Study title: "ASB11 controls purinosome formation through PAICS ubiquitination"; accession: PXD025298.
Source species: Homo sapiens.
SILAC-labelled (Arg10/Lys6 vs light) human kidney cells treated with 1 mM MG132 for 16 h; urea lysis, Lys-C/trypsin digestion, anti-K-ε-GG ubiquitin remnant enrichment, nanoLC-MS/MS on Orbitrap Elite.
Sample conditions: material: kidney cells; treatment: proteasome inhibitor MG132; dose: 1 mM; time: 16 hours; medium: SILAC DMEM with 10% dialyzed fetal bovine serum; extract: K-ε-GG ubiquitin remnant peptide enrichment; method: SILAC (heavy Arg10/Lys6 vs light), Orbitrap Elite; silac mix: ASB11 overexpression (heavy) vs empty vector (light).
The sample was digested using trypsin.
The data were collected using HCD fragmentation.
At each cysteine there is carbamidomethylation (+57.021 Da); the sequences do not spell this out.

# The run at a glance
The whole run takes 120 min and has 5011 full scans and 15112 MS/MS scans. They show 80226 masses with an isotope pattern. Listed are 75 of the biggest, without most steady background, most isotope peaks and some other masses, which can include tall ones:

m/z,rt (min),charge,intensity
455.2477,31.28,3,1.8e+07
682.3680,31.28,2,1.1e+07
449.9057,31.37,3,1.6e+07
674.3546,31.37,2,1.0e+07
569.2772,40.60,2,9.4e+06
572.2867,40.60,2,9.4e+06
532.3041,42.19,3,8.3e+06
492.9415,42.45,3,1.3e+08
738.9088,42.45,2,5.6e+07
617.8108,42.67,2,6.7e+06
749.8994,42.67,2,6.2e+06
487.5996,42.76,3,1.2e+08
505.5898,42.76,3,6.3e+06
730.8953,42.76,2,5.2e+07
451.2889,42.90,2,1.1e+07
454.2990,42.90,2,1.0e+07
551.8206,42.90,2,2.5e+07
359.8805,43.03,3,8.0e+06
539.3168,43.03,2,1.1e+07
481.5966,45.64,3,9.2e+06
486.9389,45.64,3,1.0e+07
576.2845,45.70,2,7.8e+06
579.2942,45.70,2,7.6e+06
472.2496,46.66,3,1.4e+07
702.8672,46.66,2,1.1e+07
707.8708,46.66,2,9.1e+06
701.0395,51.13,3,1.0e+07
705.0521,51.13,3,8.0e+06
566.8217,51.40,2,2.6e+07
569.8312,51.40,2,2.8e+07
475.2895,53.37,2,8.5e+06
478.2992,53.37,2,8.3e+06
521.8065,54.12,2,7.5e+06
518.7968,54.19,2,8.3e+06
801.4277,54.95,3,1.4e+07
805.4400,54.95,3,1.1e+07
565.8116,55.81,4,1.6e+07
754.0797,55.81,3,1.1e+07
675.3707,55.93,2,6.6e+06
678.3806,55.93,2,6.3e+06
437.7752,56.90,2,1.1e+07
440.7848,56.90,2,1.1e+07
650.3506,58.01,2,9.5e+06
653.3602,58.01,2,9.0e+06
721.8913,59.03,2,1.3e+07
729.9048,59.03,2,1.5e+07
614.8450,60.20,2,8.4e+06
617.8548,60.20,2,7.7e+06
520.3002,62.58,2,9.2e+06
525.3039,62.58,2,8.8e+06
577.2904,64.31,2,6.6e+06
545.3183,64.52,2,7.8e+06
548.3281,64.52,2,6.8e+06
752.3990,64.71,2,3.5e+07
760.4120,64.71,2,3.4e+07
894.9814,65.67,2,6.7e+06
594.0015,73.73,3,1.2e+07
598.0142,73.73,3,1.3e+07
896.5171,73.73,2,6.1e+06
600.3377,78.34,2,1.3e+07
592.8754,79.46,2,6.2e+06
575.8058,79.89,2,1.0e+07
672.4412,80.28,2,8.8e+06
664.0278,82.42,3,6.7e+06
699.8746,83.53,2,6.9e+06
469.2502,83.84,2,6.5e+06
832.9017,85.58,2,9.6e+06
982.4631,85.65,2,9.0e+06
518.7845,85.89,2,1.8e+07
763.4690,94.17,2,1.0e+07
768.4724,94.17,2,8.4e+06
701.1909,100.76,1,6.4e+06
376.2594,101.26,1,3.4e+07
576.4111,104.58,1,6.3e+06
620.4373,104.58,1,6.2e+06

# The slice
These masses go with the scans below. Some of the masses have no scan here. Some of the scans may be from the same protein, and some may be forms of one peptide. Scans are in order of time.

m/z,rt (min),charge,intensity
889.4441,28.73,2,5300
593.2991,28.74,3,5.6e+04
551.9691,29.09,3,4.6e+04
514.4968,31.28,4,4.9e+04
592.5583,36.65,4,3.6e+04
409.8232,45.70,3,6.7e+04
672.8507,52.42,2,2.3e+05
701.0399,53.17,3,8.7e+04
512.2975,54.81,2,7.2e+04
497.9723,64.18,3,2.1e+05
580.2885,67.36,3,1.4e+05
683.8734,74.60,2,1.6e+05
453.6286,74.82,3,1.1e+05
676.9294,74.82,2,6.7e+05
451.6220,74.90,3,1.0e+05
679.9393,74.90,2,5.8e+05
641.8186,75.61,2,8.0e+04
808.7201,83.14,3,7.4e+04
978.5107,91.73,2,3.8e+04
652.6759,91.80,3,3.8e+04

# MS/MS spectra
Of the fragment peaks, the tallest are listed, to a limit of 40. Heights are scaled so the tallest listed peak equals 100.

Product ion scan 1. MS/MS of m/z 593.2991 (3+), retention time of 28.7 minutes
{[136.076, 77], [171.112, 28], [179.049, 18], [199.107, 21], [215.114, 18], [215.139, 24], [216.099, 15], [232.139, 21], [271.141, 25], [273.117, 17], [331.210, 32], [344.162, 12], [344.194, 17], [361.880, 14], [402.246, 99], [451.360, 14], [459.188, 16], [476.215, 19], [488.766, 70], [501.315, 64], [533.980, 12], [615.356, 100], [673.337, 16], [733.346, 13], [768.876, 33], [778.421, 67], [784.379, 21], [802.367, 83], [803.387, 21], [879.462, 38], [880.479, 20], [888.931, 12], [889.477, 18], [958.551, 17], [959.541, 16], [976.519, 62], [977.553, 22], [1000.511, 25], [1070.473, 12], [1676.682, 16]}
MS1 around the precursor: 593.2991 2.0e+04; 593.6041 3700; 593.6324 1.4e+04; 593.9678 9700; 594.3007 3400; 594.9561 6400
Fragment matches: {"232.139": "y2 +GR", "331.210": "y3 +V", "402.246": "y4 +A", "501.315": "y5 +V", "615.356": "y6 +N", "778.421": "y7 +Y", "879.462": "y8 +T", "976.519": "y9 +P", "488.766": "y9^2", "344.194": "b2 +TK[+114.0429]", "673.337": "b6", "802.367": "b7 +E", "215.114": "y2-17", "271.141": "b4-18^2", "171.112": "VA internal", "199.107": "PT internal", "216.099": "SQ internal", "273.117": "SQG internal", "476.215": "PTYN internal", "136.076": "Y immonium", "880.479": "y8 isotope"}
Peptide candidates:
  TK[+114.0429]SQGGEPTYNVAVGR	secure, 99%
Source protein: Isoform IIb of Profilin-2 (PFN2, P35080-2) (or a close relative)

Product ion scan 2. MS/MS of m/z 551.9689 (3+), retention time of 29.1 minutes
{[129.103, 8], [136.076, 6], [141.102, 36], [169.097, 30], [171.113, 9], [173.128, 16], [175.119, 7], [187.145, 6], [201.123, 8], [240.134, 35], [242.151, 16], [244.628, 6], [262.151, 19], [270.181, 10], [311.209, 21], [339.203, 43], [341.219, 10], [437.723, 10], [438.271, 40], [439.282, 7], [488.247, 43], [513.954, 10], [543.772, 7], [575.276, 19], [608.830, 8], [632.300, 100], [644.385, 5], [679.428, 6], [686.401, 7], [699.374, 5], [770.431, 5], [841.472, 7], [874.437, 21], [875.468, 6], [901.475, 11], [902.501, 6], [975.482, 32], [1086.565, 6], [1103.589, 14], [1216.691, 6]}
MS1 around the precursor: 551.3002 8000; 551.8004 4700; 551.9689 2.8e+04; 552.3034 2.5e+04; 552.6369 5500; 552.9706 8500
Fragment matches: {"175.119": "y1 +R", "262.151": "y2 +S", "488.247": "y4 +PE", "244.628": "y4^2", "575.276": "y5 +S", "632.300": "y6 +G", "874.437": "y7 +K[+114.0429]", "437.723": "y7^2", "975.482": "y8 +T", "169.097": "b2 +PA", "240.134": "b3 +A", "339.203": "b4 +V", "438.271": "b5 +V", "699.374": "y12-17^2", "141.102": "a2", "311.209": "a4", "171.113": "AV internal", "242.151": "LQ internal", "270.181": "AVV internal", "341.219": "VLQ internal", "439.282": "b5 isotope"}
Peptide candidates:
  PAAVVLQTK[+114.0429]GSPESR	secure, 99%
Source protein: Neutral alpha-glucosidase AB (GANAB, Q14697)

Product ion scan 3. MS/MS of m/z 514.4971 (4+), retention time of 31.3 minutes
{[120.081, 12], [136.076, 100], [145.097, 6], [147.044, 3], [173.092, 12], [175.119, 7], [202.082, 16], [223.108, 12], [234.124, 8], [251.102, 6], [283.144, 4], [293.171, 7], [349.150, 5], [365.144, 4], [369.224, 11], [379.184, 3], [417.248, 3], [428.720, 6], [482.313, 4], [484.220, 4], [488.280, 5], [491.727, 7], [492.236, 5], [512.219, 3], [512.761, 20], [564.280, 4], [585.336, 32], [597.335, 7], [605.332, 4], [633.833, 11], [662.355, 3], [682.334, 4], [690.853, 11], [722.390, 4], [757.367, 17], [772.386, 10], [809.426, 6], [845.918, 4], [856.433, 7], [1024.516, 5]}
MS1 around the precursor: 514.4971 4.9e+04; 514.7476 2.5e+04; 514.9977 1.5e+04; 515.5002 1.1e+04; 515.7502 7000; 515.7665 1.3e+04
Fragment matches: {"175.119": "y1 +R", "417.248": "y3 +LE", "488.280": "y4 +A", "585.336": "y5 +P", "293.171": "y5^2", "722.390": "y6 +H", "809.426": "y7 +S", "1024.516": "y9 +SQ", "512.761": "y9^2", "633.833": "y10^2 +K[+114.0429]", "690.853": "y11^2 +N", "772.386": "y12^2 +Y", "845.918": "y13^2 +F", "564.280": "y13^3", "251.102": "b2 +YS", "365.144": "b3 +N", "512.219": "b4 +F", "682.334": "y11-17^2", "223.108": "a2", "484.220": "a4", "202.082": "SN internal", "349.150": "SNF internal", "120.081": "F immonium", "136.076": "Y immonium"}
Peptide candidates:
  YSNFYNK[+114.0429]SQSHPALER	secure, 99%
Source protein: Cullin-7 (CUL7, Q14999)
Apparently also in the isolation window: TAVCDIPPR/2 at m/z 514.76, with b2 173.092, y3 369.224, y4 482.313, y5 597.335, y6 757.367, y7 856.433

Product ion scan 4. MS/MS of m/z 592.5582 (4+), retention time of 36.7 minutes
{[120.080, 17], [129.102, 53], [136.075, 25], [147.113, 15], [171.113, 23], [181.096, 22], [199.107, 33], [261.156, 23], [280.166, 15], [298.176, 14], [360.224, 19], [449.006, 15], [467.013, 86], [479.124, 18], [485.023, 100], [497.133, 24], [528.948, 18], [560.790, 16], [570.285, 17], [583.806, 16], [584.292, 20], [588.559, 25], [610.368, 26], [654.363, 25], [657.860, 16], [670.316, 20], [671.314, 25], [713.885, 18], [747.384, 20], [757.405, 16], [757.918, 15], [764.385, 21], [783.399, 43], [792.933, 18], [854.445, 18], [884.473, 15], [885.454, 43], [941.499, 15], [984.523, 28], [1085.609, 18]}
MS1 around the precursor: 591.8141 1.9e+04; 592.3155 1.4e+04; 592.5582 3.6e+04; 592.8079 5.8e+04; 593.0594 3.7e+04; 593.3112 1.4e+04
Fragment matches: {"147.113": "y1 +K", "261.156": "y2 +N", "360.224": "y3 +V", "610.368": "y5 +HL", "713.885": "y11^2", "757.405": "y12^2 +S", "792.933": "y13^2 +A", "528.948": "y13^3", "654.363": "b7", "783.399": "b8 +E", "854.445": "b9 +A", "941.499": "b10 +S", "764.385": "b14^2", "129.102": "y1-18", "584.292": "y10-17^2", "583.806": "b11-17^2", "757.918": "y12^2 isotope"}
Peptide candidates:
  KPSGLNGEASK[+114.0429]SQEMVHLVNK	probable, 90%
Source protein: CD44 antigen (CD44, P16070)

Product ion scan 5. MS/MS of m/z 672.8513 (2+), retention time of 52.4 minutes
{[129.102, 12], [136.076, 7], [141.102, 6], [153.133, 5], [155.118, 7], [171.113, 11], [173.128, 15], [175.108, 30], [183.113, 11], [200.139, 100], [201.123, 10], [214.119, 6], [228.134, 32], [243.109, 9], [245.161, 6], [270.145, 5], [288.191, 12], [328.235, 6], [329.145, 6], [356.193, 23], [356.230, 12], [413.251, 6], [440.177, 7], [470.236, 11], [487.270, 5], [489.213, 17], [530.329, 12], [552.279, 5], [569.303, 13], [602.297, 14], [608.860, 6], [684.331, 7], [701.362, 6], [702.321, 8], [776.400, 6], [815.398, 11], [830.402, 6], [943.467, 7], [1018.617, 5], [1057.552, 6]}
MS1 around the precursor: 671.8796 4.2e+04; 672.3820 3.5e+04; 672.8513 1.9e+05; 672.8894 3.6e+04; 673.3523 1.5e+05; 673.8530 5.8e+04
Fragment matches: {"175.108": "y2 +GV", "288.191": "y3 +I", "530.329": "y4 +K[+114.0429]", "776.400": "y6 +DM", "228.134": "b2 +NL", "356.193": "b3 +Q", "470.236": "b4 +N", "569.303": "b5 +V", "684.331": "b6 +D", "552.279": "b5-17", "200.139": "a2", "171.113": "IG internal", "214.119": "NV internal", "243.109": "QN internal", "328.235": "K[+114.0429]I-28 internal", "329.145": "NVD internal", "356.230": "K[+114.0429]I internal", "413.251": "K[+114.0429]IG internal", "487.270": "MK[+114.0429]I internal", "489.213": "DMK[+114.0429] internal", "602.297": "DMK[+114.0429]I internal"}
Peptide candidates:
  NLQNVDMK[+114.0429]IGV	secure, 99%
Source protein: CD44 antigen (CD44, P16070)

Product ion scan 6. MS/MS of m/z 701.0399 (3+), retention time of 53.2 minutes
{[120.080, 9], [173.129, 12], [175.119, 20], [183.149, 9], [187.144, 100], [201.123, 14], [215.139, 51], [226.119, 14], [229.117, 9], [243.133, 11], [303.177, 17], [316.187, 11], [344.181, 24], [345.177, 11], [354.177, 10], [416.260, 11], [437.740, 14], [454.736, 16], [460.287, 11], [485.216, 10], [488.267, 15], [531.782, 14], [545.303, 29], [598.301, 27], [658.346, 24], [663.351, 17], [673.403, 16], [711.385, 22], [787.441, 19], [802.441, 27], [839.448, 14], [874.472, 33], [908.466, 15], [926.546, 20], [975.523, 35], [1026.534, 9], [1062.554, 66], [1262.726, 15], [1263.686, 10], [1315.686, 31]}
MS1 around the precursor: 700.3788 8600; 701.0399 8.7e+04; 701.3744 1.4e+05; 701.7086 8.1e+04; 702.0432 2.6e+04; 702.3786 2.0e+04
Fragment matches: {"175.119": "y1 +R", "303.177": "y2 +Q", "416.260": "y3 +L", "545.303": "y4 +E", "787.441": "y5 +K[+114.0429]", "874.472": "y6 +S", "437.740": "y6^2", "975.523": "y7 +T", "488.267": "y7^2", "1062.554": "y8 +S", "531.782": "y8^2", "663.351": "y16^3", "598.301": "b5", "711.385": "b6 +L", "839.448": "b7 +Q", "908.466": "b8-18", "183.149": "a2", "173.129": "SL-28 internal", "201.123": "SL internal", "215.139": "EL-28 internal", "226.119": "PQ internal", "243.133": "EL internal", "354.177": "PQQ internal", "485.216": "PQQM internal"}
Peptide candidates:
  LPQQMLQSLSTSK[+114.0429]ELQR	secure, 99%
Source protein: Cullin-7 (CUL7, Q14999)

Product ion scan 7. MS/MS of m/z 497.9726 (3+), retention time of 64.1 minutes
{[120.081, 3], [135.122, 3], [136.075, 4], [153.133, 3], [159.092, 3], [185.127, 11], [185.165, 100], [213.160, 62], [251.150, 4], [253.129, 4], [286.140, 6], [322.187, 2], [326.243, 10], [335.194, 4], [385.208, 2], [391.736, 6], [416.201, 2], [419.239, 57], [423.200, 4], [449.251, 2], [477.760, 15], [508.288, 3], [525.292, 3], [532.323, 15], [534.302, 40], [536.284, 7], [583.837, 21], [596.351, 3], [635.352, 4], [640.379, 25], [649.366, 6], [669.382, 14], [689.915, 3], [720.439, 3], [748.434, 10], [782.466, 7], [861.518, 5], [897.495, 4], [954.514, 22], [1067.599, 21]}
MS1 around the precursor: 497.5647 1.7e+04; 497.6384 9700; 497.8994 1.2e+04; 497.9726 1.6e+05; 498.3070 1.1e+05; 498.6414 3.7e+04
Fragment matches: {"583.837": "y9^2", "640.379": "y10^2 +L", "689.915": "y11^2 +V", "213.160": "b2 +LV", "326.243": "b3 +L", "185.165": "a2", "251.150": "IH internal"}
Peptide candidates:
  LVLKSK[+114.0429]NGIHLR	uncertain, 45%
  LVLK[+114.0429]SKNGIHLR	uncertain, 45%
Source protein: Cytochrome P450 4A11 (CYP4A11, Q02928) (or a close relative)

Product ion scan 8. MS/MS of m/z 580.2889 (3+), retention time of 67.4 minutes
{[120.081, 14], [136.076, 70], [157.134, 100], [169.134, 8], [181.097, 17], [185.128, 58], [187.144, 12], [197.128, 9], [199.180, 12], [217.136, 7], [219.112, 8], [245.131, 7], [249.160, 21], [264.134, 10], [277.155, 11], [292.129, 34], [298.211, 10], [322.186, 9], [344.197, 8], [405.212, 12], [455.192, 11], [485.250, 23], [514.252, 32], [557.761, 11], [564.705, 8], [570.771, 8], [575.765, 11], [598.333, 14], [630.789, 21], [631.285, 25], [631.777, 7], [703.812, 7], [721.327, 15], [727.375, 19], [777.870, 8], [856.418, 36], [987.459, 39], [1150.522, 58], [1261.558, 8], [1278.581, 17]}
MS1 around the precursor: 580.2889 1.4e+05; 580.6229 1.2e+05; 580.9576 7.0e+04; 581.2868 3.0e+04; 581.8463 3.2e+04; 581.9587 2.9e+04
Fragment matches: {"322.186": "y2 +HR[+10.0083]", "485.250": "y3 +Y", "598.333": "y4 +I", "727.375": "y5 +E", "856.418": "y6 +E", "987.459": "y7 +M", "1150.522": "y8 +Y", "575.765": "y8^2", "1278.581": "y9 +Q", "721.327": "y10^2 +Y", "185.128": "b2 +AI", "298.211": "b3 +I", "777.870": "b12^2", "1261.558": "y9-17", "630.789": "y9-18^2", "631.285": "y9-17^2", "157.134": "a2", "249.160": "IY-28 internal", "264.134": "YQ-28 internal", "277.155": "IY internal", "292.129": "YQ internal", "405.212": "IYQ internal", "455.192": "YQY internal", "136.076": "Y immonium", "631.777": "y9-17^2 isotope"}
Peptide candidates:
  AIIYQYMEEIYHR[+10.0083]	secure, 99%
Source protein: Squalene synthase (FDFT1, P37268)

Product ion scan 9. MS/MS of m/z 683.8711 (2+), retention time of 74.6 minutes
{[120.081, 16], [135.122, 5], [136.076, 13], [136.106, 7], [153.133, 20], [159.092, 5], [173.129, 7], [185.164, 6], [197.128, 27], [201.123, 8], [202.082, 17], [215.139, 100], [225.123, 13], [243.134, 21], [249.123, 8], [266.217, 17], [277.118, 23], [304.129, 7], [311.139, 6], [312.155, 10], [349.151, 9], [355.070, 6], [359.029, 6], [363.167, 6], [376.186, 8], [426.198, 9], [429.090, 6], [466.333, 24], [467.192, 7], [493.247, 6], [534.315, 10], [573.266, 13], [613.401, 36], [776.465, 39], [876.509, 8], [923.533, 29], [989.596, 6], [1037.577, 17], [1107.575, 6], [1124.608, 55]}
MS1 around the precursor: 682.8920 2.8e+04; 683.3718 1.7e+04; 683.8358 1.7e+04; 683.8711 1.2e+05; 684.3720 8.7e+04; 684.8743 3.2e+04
Fragment matches: {"153.133": "y1 +K[+6.0201]", "266.217": "y2 +I", "466.333": "y4 +SI", "613.401": "y5 +F", "776.465": "y6 +Y", "923.533": "y7 +F", "1037.577": "y8 +N", "1124.608": "y9 +S", "243.134": "b2 +EL", "135.122": "y1-18", "136.106": "y1-17", "1107.575": "y9-17", "225.123": "b2-18", "312.155": "b3-18", "426.198": "b4-18", "573.266": "b5-18", "215.139": "a2", "173.129": "LS-28 internal", "201.123": "LS internal", "202.082": "SN internal", "311.139": "FY internal", "349.151": "SNF internal", "120.081": "F immonium", "136.076": "Y immonium"}
Peptide candidates:
  ELSNFYFSIIK[+6.0201]	secure, 99%
Source protein: Isoleucine--tRNA ligase, mitochondrial (IARS2, Q9NSE4)

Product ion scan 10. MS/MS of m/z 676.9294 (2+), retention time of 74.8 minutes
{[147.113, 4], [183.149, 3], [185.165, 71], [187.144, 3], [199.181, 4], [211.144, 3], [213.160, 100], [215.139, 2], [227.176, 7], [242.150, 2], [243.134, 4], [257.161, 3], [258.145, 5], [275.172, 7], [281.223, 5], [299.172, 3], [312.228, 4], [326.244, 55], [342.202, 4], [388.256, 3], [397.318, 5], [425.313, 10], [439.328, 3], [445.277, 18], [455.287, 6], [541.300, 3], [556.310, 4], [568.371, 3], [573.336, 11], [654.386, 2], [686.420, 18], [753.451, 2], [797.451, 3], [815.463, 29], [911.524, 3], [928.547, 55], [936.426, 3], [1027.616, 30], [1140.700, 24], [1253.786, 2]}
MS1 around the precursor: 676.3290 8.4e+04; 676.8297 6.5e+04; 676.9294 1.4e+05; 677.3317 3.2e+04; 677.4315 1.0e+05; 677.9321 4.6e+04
Fragment matches: {"147.113": "y1 +K", "275.172": "y2 +Q", "388.256": "y3 +L", "445.277": "y4 +G", "573.336": "y5 +Q", "686.420": "y6 +L", "815.463": "y7 +E", "928.547": "y8 +L", "1027.616": "y9 +V", "1140.700": "y10 +L", "1253.786": "y11 +L", "213.160": "b2 +VL", "326.244": "b3 +L", "425.313": "b4 +V", "257.161": "y2-18", "258.145": "y2-17", "556.310": "y5-17", "797.451": "y7-18", "911.524": "y8-17", "185.165": "a2", "397.318": "a4", "199.181": "LL-28 internal", "215.139": "LE-28 internal", "227.176": "LL internal", "242.150": "LQ internal", "243.134": "LE internal", "299.172": "LQG internal", "342.202": "VLE internal", "439.328": "LLVL internal", "455.287": "LVLE internal"}
Peptide candidates:
  VLLVLELQGLQK	secure, 99%
Source protein: Neutral alpha-glucosidase AB (GANAB, Q14697)

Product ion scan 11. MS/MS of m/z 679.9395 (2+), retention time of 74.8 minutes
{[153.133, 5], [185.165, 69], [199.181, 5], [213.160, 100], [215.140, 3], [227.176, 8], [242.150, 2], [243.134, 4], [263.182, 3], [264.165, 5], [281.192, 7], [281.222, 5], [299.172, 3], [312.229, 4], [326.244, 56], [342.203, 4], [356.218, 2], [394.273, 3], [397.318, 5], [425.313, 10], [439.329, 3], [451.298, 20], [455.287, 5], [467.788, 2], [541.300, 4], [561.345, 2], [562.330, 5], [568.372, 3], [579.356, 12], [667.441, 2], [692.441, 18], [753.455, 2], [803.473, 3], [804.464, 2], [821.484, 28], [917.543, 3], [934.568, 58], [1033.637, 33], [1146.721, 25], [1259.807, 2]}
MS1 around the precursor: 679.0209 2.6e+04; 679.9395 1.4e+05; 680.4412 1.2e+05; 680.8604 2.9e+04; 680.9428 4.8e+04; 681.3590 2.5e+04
Compared with scan 10, the neutral mass is about 6.02 Da heavier. Shared peaks include scan 10's b2, b3 and b4. Shifted by that mass: that scan's y1 to 153.133, y2 to 281.192, y3 to 394.273, y4 to 451.298, y5 to 579.356.
Fragment matches: {"153.133": "y1 +K[+6.0201]", "281.192": "y2 +Q", "394.273": "y3 +L", "451.298": "y4 +G", "579.356": "y5 +Q", "692.441": "y6 +L", "821.484": "y7 +E", "934.568": "y8 +L", "467.788": "y8^2", "1033.637": "y9 +V", "1146.721": "y10 +L", "1259.807": "y11 +L", "213.160": "b2 +VL", "326.244": "b3 +L", "425.313": "b4 +V", "667.441": "b6 +LE", "263.182": "y2-18", "264.165": "y2-17", "562.330": "y5-17", "803.473": "y7-18", "804.464": "y7-17", "917.543": "y8-17", "185.165": "a2", "397.318": "a4", "199.181": "LL-28 internal", "215.140": "LE-28 internal", "227.176": "LL internal", "242.150": "LQ internal", "243.134": "LE internal", "299.172": "LQG internal", "342.203": "VLE internal", "356.218": "LEL internal", "439.329": "LLVL internal", "455.287": "LVLE internal"}
Peptide candidates:
  VLLVLELQGLQK[+6.0201]	secure, 99%
Source protein: Neutral alpha-glucosidase AB (GANAB, Q14697)

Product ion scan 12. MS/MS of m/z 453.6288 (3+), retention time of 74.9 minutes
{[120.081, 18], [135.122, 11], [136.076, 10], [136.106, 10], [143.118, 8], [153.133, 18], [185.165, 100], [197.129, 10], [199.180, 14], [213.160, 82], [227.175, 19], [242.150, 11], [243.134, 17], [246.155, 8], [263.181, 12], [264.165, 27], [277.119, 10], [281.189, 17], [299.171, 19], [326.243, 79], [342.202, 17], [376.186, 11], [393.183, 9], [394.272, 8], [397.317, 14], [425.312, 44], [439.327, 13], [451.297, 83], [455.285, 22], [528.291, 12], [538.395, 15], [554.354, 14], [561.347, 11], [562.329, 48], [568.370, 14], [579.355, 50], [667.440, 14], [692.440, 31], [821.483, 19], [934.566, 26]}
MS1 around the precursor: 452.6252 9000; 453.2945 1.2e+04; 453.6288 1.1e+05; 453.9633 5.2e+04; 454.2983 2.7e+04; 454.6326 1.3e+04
Same neutral mass as scan 11, in a different charge state and at about the same time. Recurring here: scan 11's y1, y2, y3, y4, y5, y6, y7 and y8.
Fragment matches: {"153.133": "y1 +K[+6.0201]", "281.189": "y2 +Q", "394.272": "y3 +L", "451.297": "y4 +G", "579.355": "y5 +Q", "692.440": "y6 +L", "821.483": "y7 +E", "934.566": "y8 +L", "213.160": "b2 +VL", "326.243": "b3 +L", "425.312": "b4 +V", "538.395": "b5 +L", "667.440": "b6 +E", "135.122": "y1-18", "136.106": "y1-17", "263.181": "y2-18", "264.165": "y2-17", "562.329": "y5-17", "185.165": "a2", "397.317": "a4", "199.180": "LL-28 internal", "227.175": "LL internal", "242.150": "LQ internal", "243.134": "LE internal", "299.171": "LQG internal", "342.202": "VLE internal", "439.327": "LLVL internal", "455.285": "LVLE internal"}
Peptide candidates:
  VLLVLELQGLQK[+6.0201]	secure, 99%
Source protein: Neutral alpha-glucosidase AB (GANAB, Q14697)

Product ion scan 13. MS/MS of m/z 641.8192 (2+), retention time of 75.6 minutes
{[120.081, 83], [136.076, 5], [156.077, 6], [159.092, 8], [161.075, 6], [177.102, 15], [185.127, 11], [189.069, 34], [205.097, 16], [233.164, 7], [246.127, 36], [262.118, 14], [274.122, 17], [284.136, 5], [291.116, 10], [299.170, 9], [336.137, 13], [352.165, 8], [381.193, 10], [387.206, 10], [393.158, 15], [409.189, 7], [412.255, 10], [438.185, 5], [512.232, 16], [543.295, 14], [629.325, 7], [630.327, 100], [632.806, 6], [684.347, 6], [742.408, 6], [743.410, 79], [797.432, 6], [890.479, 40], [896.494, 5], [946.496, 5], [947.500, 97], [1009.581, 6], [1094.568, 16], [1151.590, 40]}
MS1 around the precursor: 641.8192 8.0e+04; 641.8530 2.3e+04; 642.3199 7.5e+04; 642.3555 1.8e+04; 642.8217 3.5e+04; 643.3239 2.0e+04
Fragment matches: {"185.127": "y1 +R[+10.0083]", "299.170": "y2 +N", "412.255": "y3 +I", "543.295": "y4 +M", "630.327": "y5 +S", "743.410": "y6 +I", "890.479": "y7 +F", "947.500": "y8 +G", "1094.568": "y9 +F", "1151.590": "y10 +G", "189.069": "b2 +MG", "336.137": "b3 +F", "393.158": "b4 +G", "161.075": "a2", "177.102": "GF-28 internal", "205.097": "GF internal", "262.118": "GFG internal", "352.165": "FGF internal", "409.189": "GFGF internal", "120.081": "F immonium"}
Peptide candidates:
  MGFGFISMINR[+10.0083]	secure, 99%
Source protein: Protein lin-28 homolog B (LIN28B, Q6ZN17)

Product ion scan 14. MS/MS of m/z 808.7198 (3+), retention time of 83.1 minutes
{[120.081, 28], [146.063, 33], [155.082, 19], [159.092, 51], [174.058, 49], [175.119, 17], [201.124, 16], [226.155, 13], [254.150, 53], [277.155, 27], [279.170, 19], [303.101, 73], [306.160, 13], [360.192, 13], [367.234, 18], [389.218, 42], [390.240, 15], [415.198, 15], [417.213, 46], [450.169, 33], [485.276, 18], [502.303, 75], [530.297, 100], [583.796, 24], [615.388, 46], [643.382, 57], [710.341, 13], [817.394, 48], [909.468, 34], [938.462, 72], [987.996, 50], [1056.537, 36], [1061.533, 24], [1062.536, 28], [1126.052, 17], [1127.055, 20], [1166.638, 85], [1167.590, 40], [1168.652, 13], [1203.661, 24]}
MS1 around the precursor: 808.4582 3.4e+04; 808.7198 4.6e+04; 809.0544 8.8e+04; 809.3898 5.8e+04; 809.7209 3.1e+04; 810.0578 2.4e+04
Fragment matches: {"175.119": "y1 +R", "583.796": "y9^2", "817.394": "y13^2", "938.462": "y14^2 +K[+114.0429]", "987.996": "y15^2 +V", "1061.533": "y16^2 +F", "1126.052": "y17^2 +E", "174.058": "b1 +[+42.0106]-M", "303.101": "b2 +E", "450.169": "b3 +F", "146.063": "a1", "120.081": "F immonium"}
Peptide candidates:
  [+42.0106]-MEFVK[+114.0429]CLGHPEEFYNLVR	probable, 90%
Source protein: Squalene synthase (FDFT1, P37268)

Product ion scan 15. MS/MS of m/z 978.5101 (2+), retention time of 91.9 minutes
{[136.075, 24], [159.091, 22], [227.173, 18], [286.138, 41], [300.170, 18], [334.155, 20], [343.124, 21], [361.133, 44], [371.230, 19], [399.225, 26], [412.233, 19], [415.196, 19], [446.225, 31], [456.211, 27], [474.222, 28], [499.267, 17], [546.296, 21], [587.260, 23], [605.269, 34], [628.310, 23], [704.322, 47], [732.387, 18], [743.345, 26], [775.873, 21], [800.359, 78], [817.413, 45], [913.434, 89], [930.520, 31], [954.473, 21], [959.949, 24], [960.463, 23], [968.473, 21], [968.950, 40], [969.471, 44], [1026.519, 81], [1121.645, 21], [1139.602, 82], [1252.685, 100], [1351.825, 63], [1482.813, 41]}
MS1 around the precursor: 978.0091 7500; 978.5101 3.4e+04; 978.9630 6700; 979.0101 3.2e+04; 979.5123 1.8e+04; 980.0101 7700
Fragment matches: {"412.233": "y3 +MQK[+6.0201]", "499.267": "y4 +S", "628.310": "y5 +E", "743.345": "y6 +D", "800.359": "y7 +G", "913.434": "y8 +L", "1026.519": "y9 +L", "1139.602": "y10 +L", "1252.685": "y11 +L", "1482.813": "y13 +MV", "361.133": "b4", "474.222": "b5 +L", "605.269": "b6 +M", "704.322": "b7 +V", "817.413": "b8 +L", "930.520": "b9 +L", "343.124": "b4-18", "456.211": "b5-18", "587.260": "b6-18", "446.225": "a5", "969.471": "p-18^2", "227.173": "LL internal", "286.138": "LGD internal", "399.225": "LLGD internal"}
Peptide candidates:
  TGSDLMVLLLLGDESMQK[+6.0201]	secure, 99%
Source protein: Rap1 GTPase-GDP dissociation stimulator 1 (RAP1GDS1, P52306)

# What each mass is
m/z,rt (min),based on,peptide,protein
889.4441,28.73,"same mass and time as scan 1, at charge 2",TK[+114.0429]SQGGEPTYNVAVGR,PFN2 (or a close relative)
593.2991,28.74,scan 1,TK[+114.0429]SQGGEPTYNVAVGR,PFN2 (or a close relative)
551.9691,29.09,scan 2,PAAVVLQTK[+114.0429]GSPESR,GANAB
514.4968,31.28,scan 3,YSNFYNK[+114.0429]SQSHPALER,CUL7
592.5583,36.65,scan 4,KPSGLNGEASK[+114.0429]SQEMVHLVNK,CD44
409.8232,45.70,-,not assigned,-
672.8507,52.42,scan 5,NLQNVDMK[+114.0429]IGV,CD44
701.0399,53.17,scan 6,LPQQMLQSLSTSK[+114.0429]ELQR,CUL7
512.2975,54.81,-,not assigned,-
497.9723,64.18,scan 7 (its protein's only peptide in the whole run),LVLKSK[+114.0429]NGIHLR (site uncertain),CYP4A11 (or a close relative) (rests on one peptide)
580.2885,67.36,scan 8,AIIYQYMEEIYHR[+10.0083],FDFT1
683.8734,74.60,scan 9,ELSNFYFSIIK[+6.0201],IARS2
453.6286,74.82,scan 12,VLLVLELQGLQK[+6.0201],GANAB
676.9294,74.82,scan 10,VLLVLELQGLQK,GANAB
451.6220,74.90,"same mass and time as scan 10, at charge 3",VLLVLELQGLQK,GANAB
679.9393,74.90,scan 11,VLLVLELQGLQK[+6.0201],GANAB
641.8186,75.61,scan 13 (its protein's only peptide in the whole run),MGFGFISMINR[+10.0083],LIN28B (rests on one peptide)
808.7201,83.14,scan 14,[+42.0106]-MEFVK[+114.0429]CLGHPEEFYNLVR,FDFT1
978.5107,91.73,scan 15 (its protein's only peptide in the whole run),TGSDLMVLLLLGDESMQK[+6.0201],RAP1GDS1 (rests on one peptide)
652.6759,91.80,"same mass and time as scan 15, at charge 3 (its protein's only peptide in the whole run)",TGSDLMVLLLLGDESMQK[+6.0201],RAP1GDS1 (rests on one peptide)

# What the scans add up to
- Scans 2, 10, 11 and 12: 2 peptides of Neutral alpha-glucosidase AB (GANAB, Q14697). These scans cover residues 85-96 and 900-914 of its 944 residues.
- Scans 3 and 6: 2 peptides of Cullin-7 (CUL7, Q14999). These scans cover residues 1300-1316 and 1425-1440 of its 1698 residues.
- Scans 4 and 5: 2 peptides of CD44 antigen (CD44, P16070). These scans cover residues 695-715 and 732-742 of its 742 residues.
- Scans 8 and 14: 2 peptides of Squalene synthase (FDFT1, P37268). These scans cover residues 1-18 and 336-348 of its 417 residues.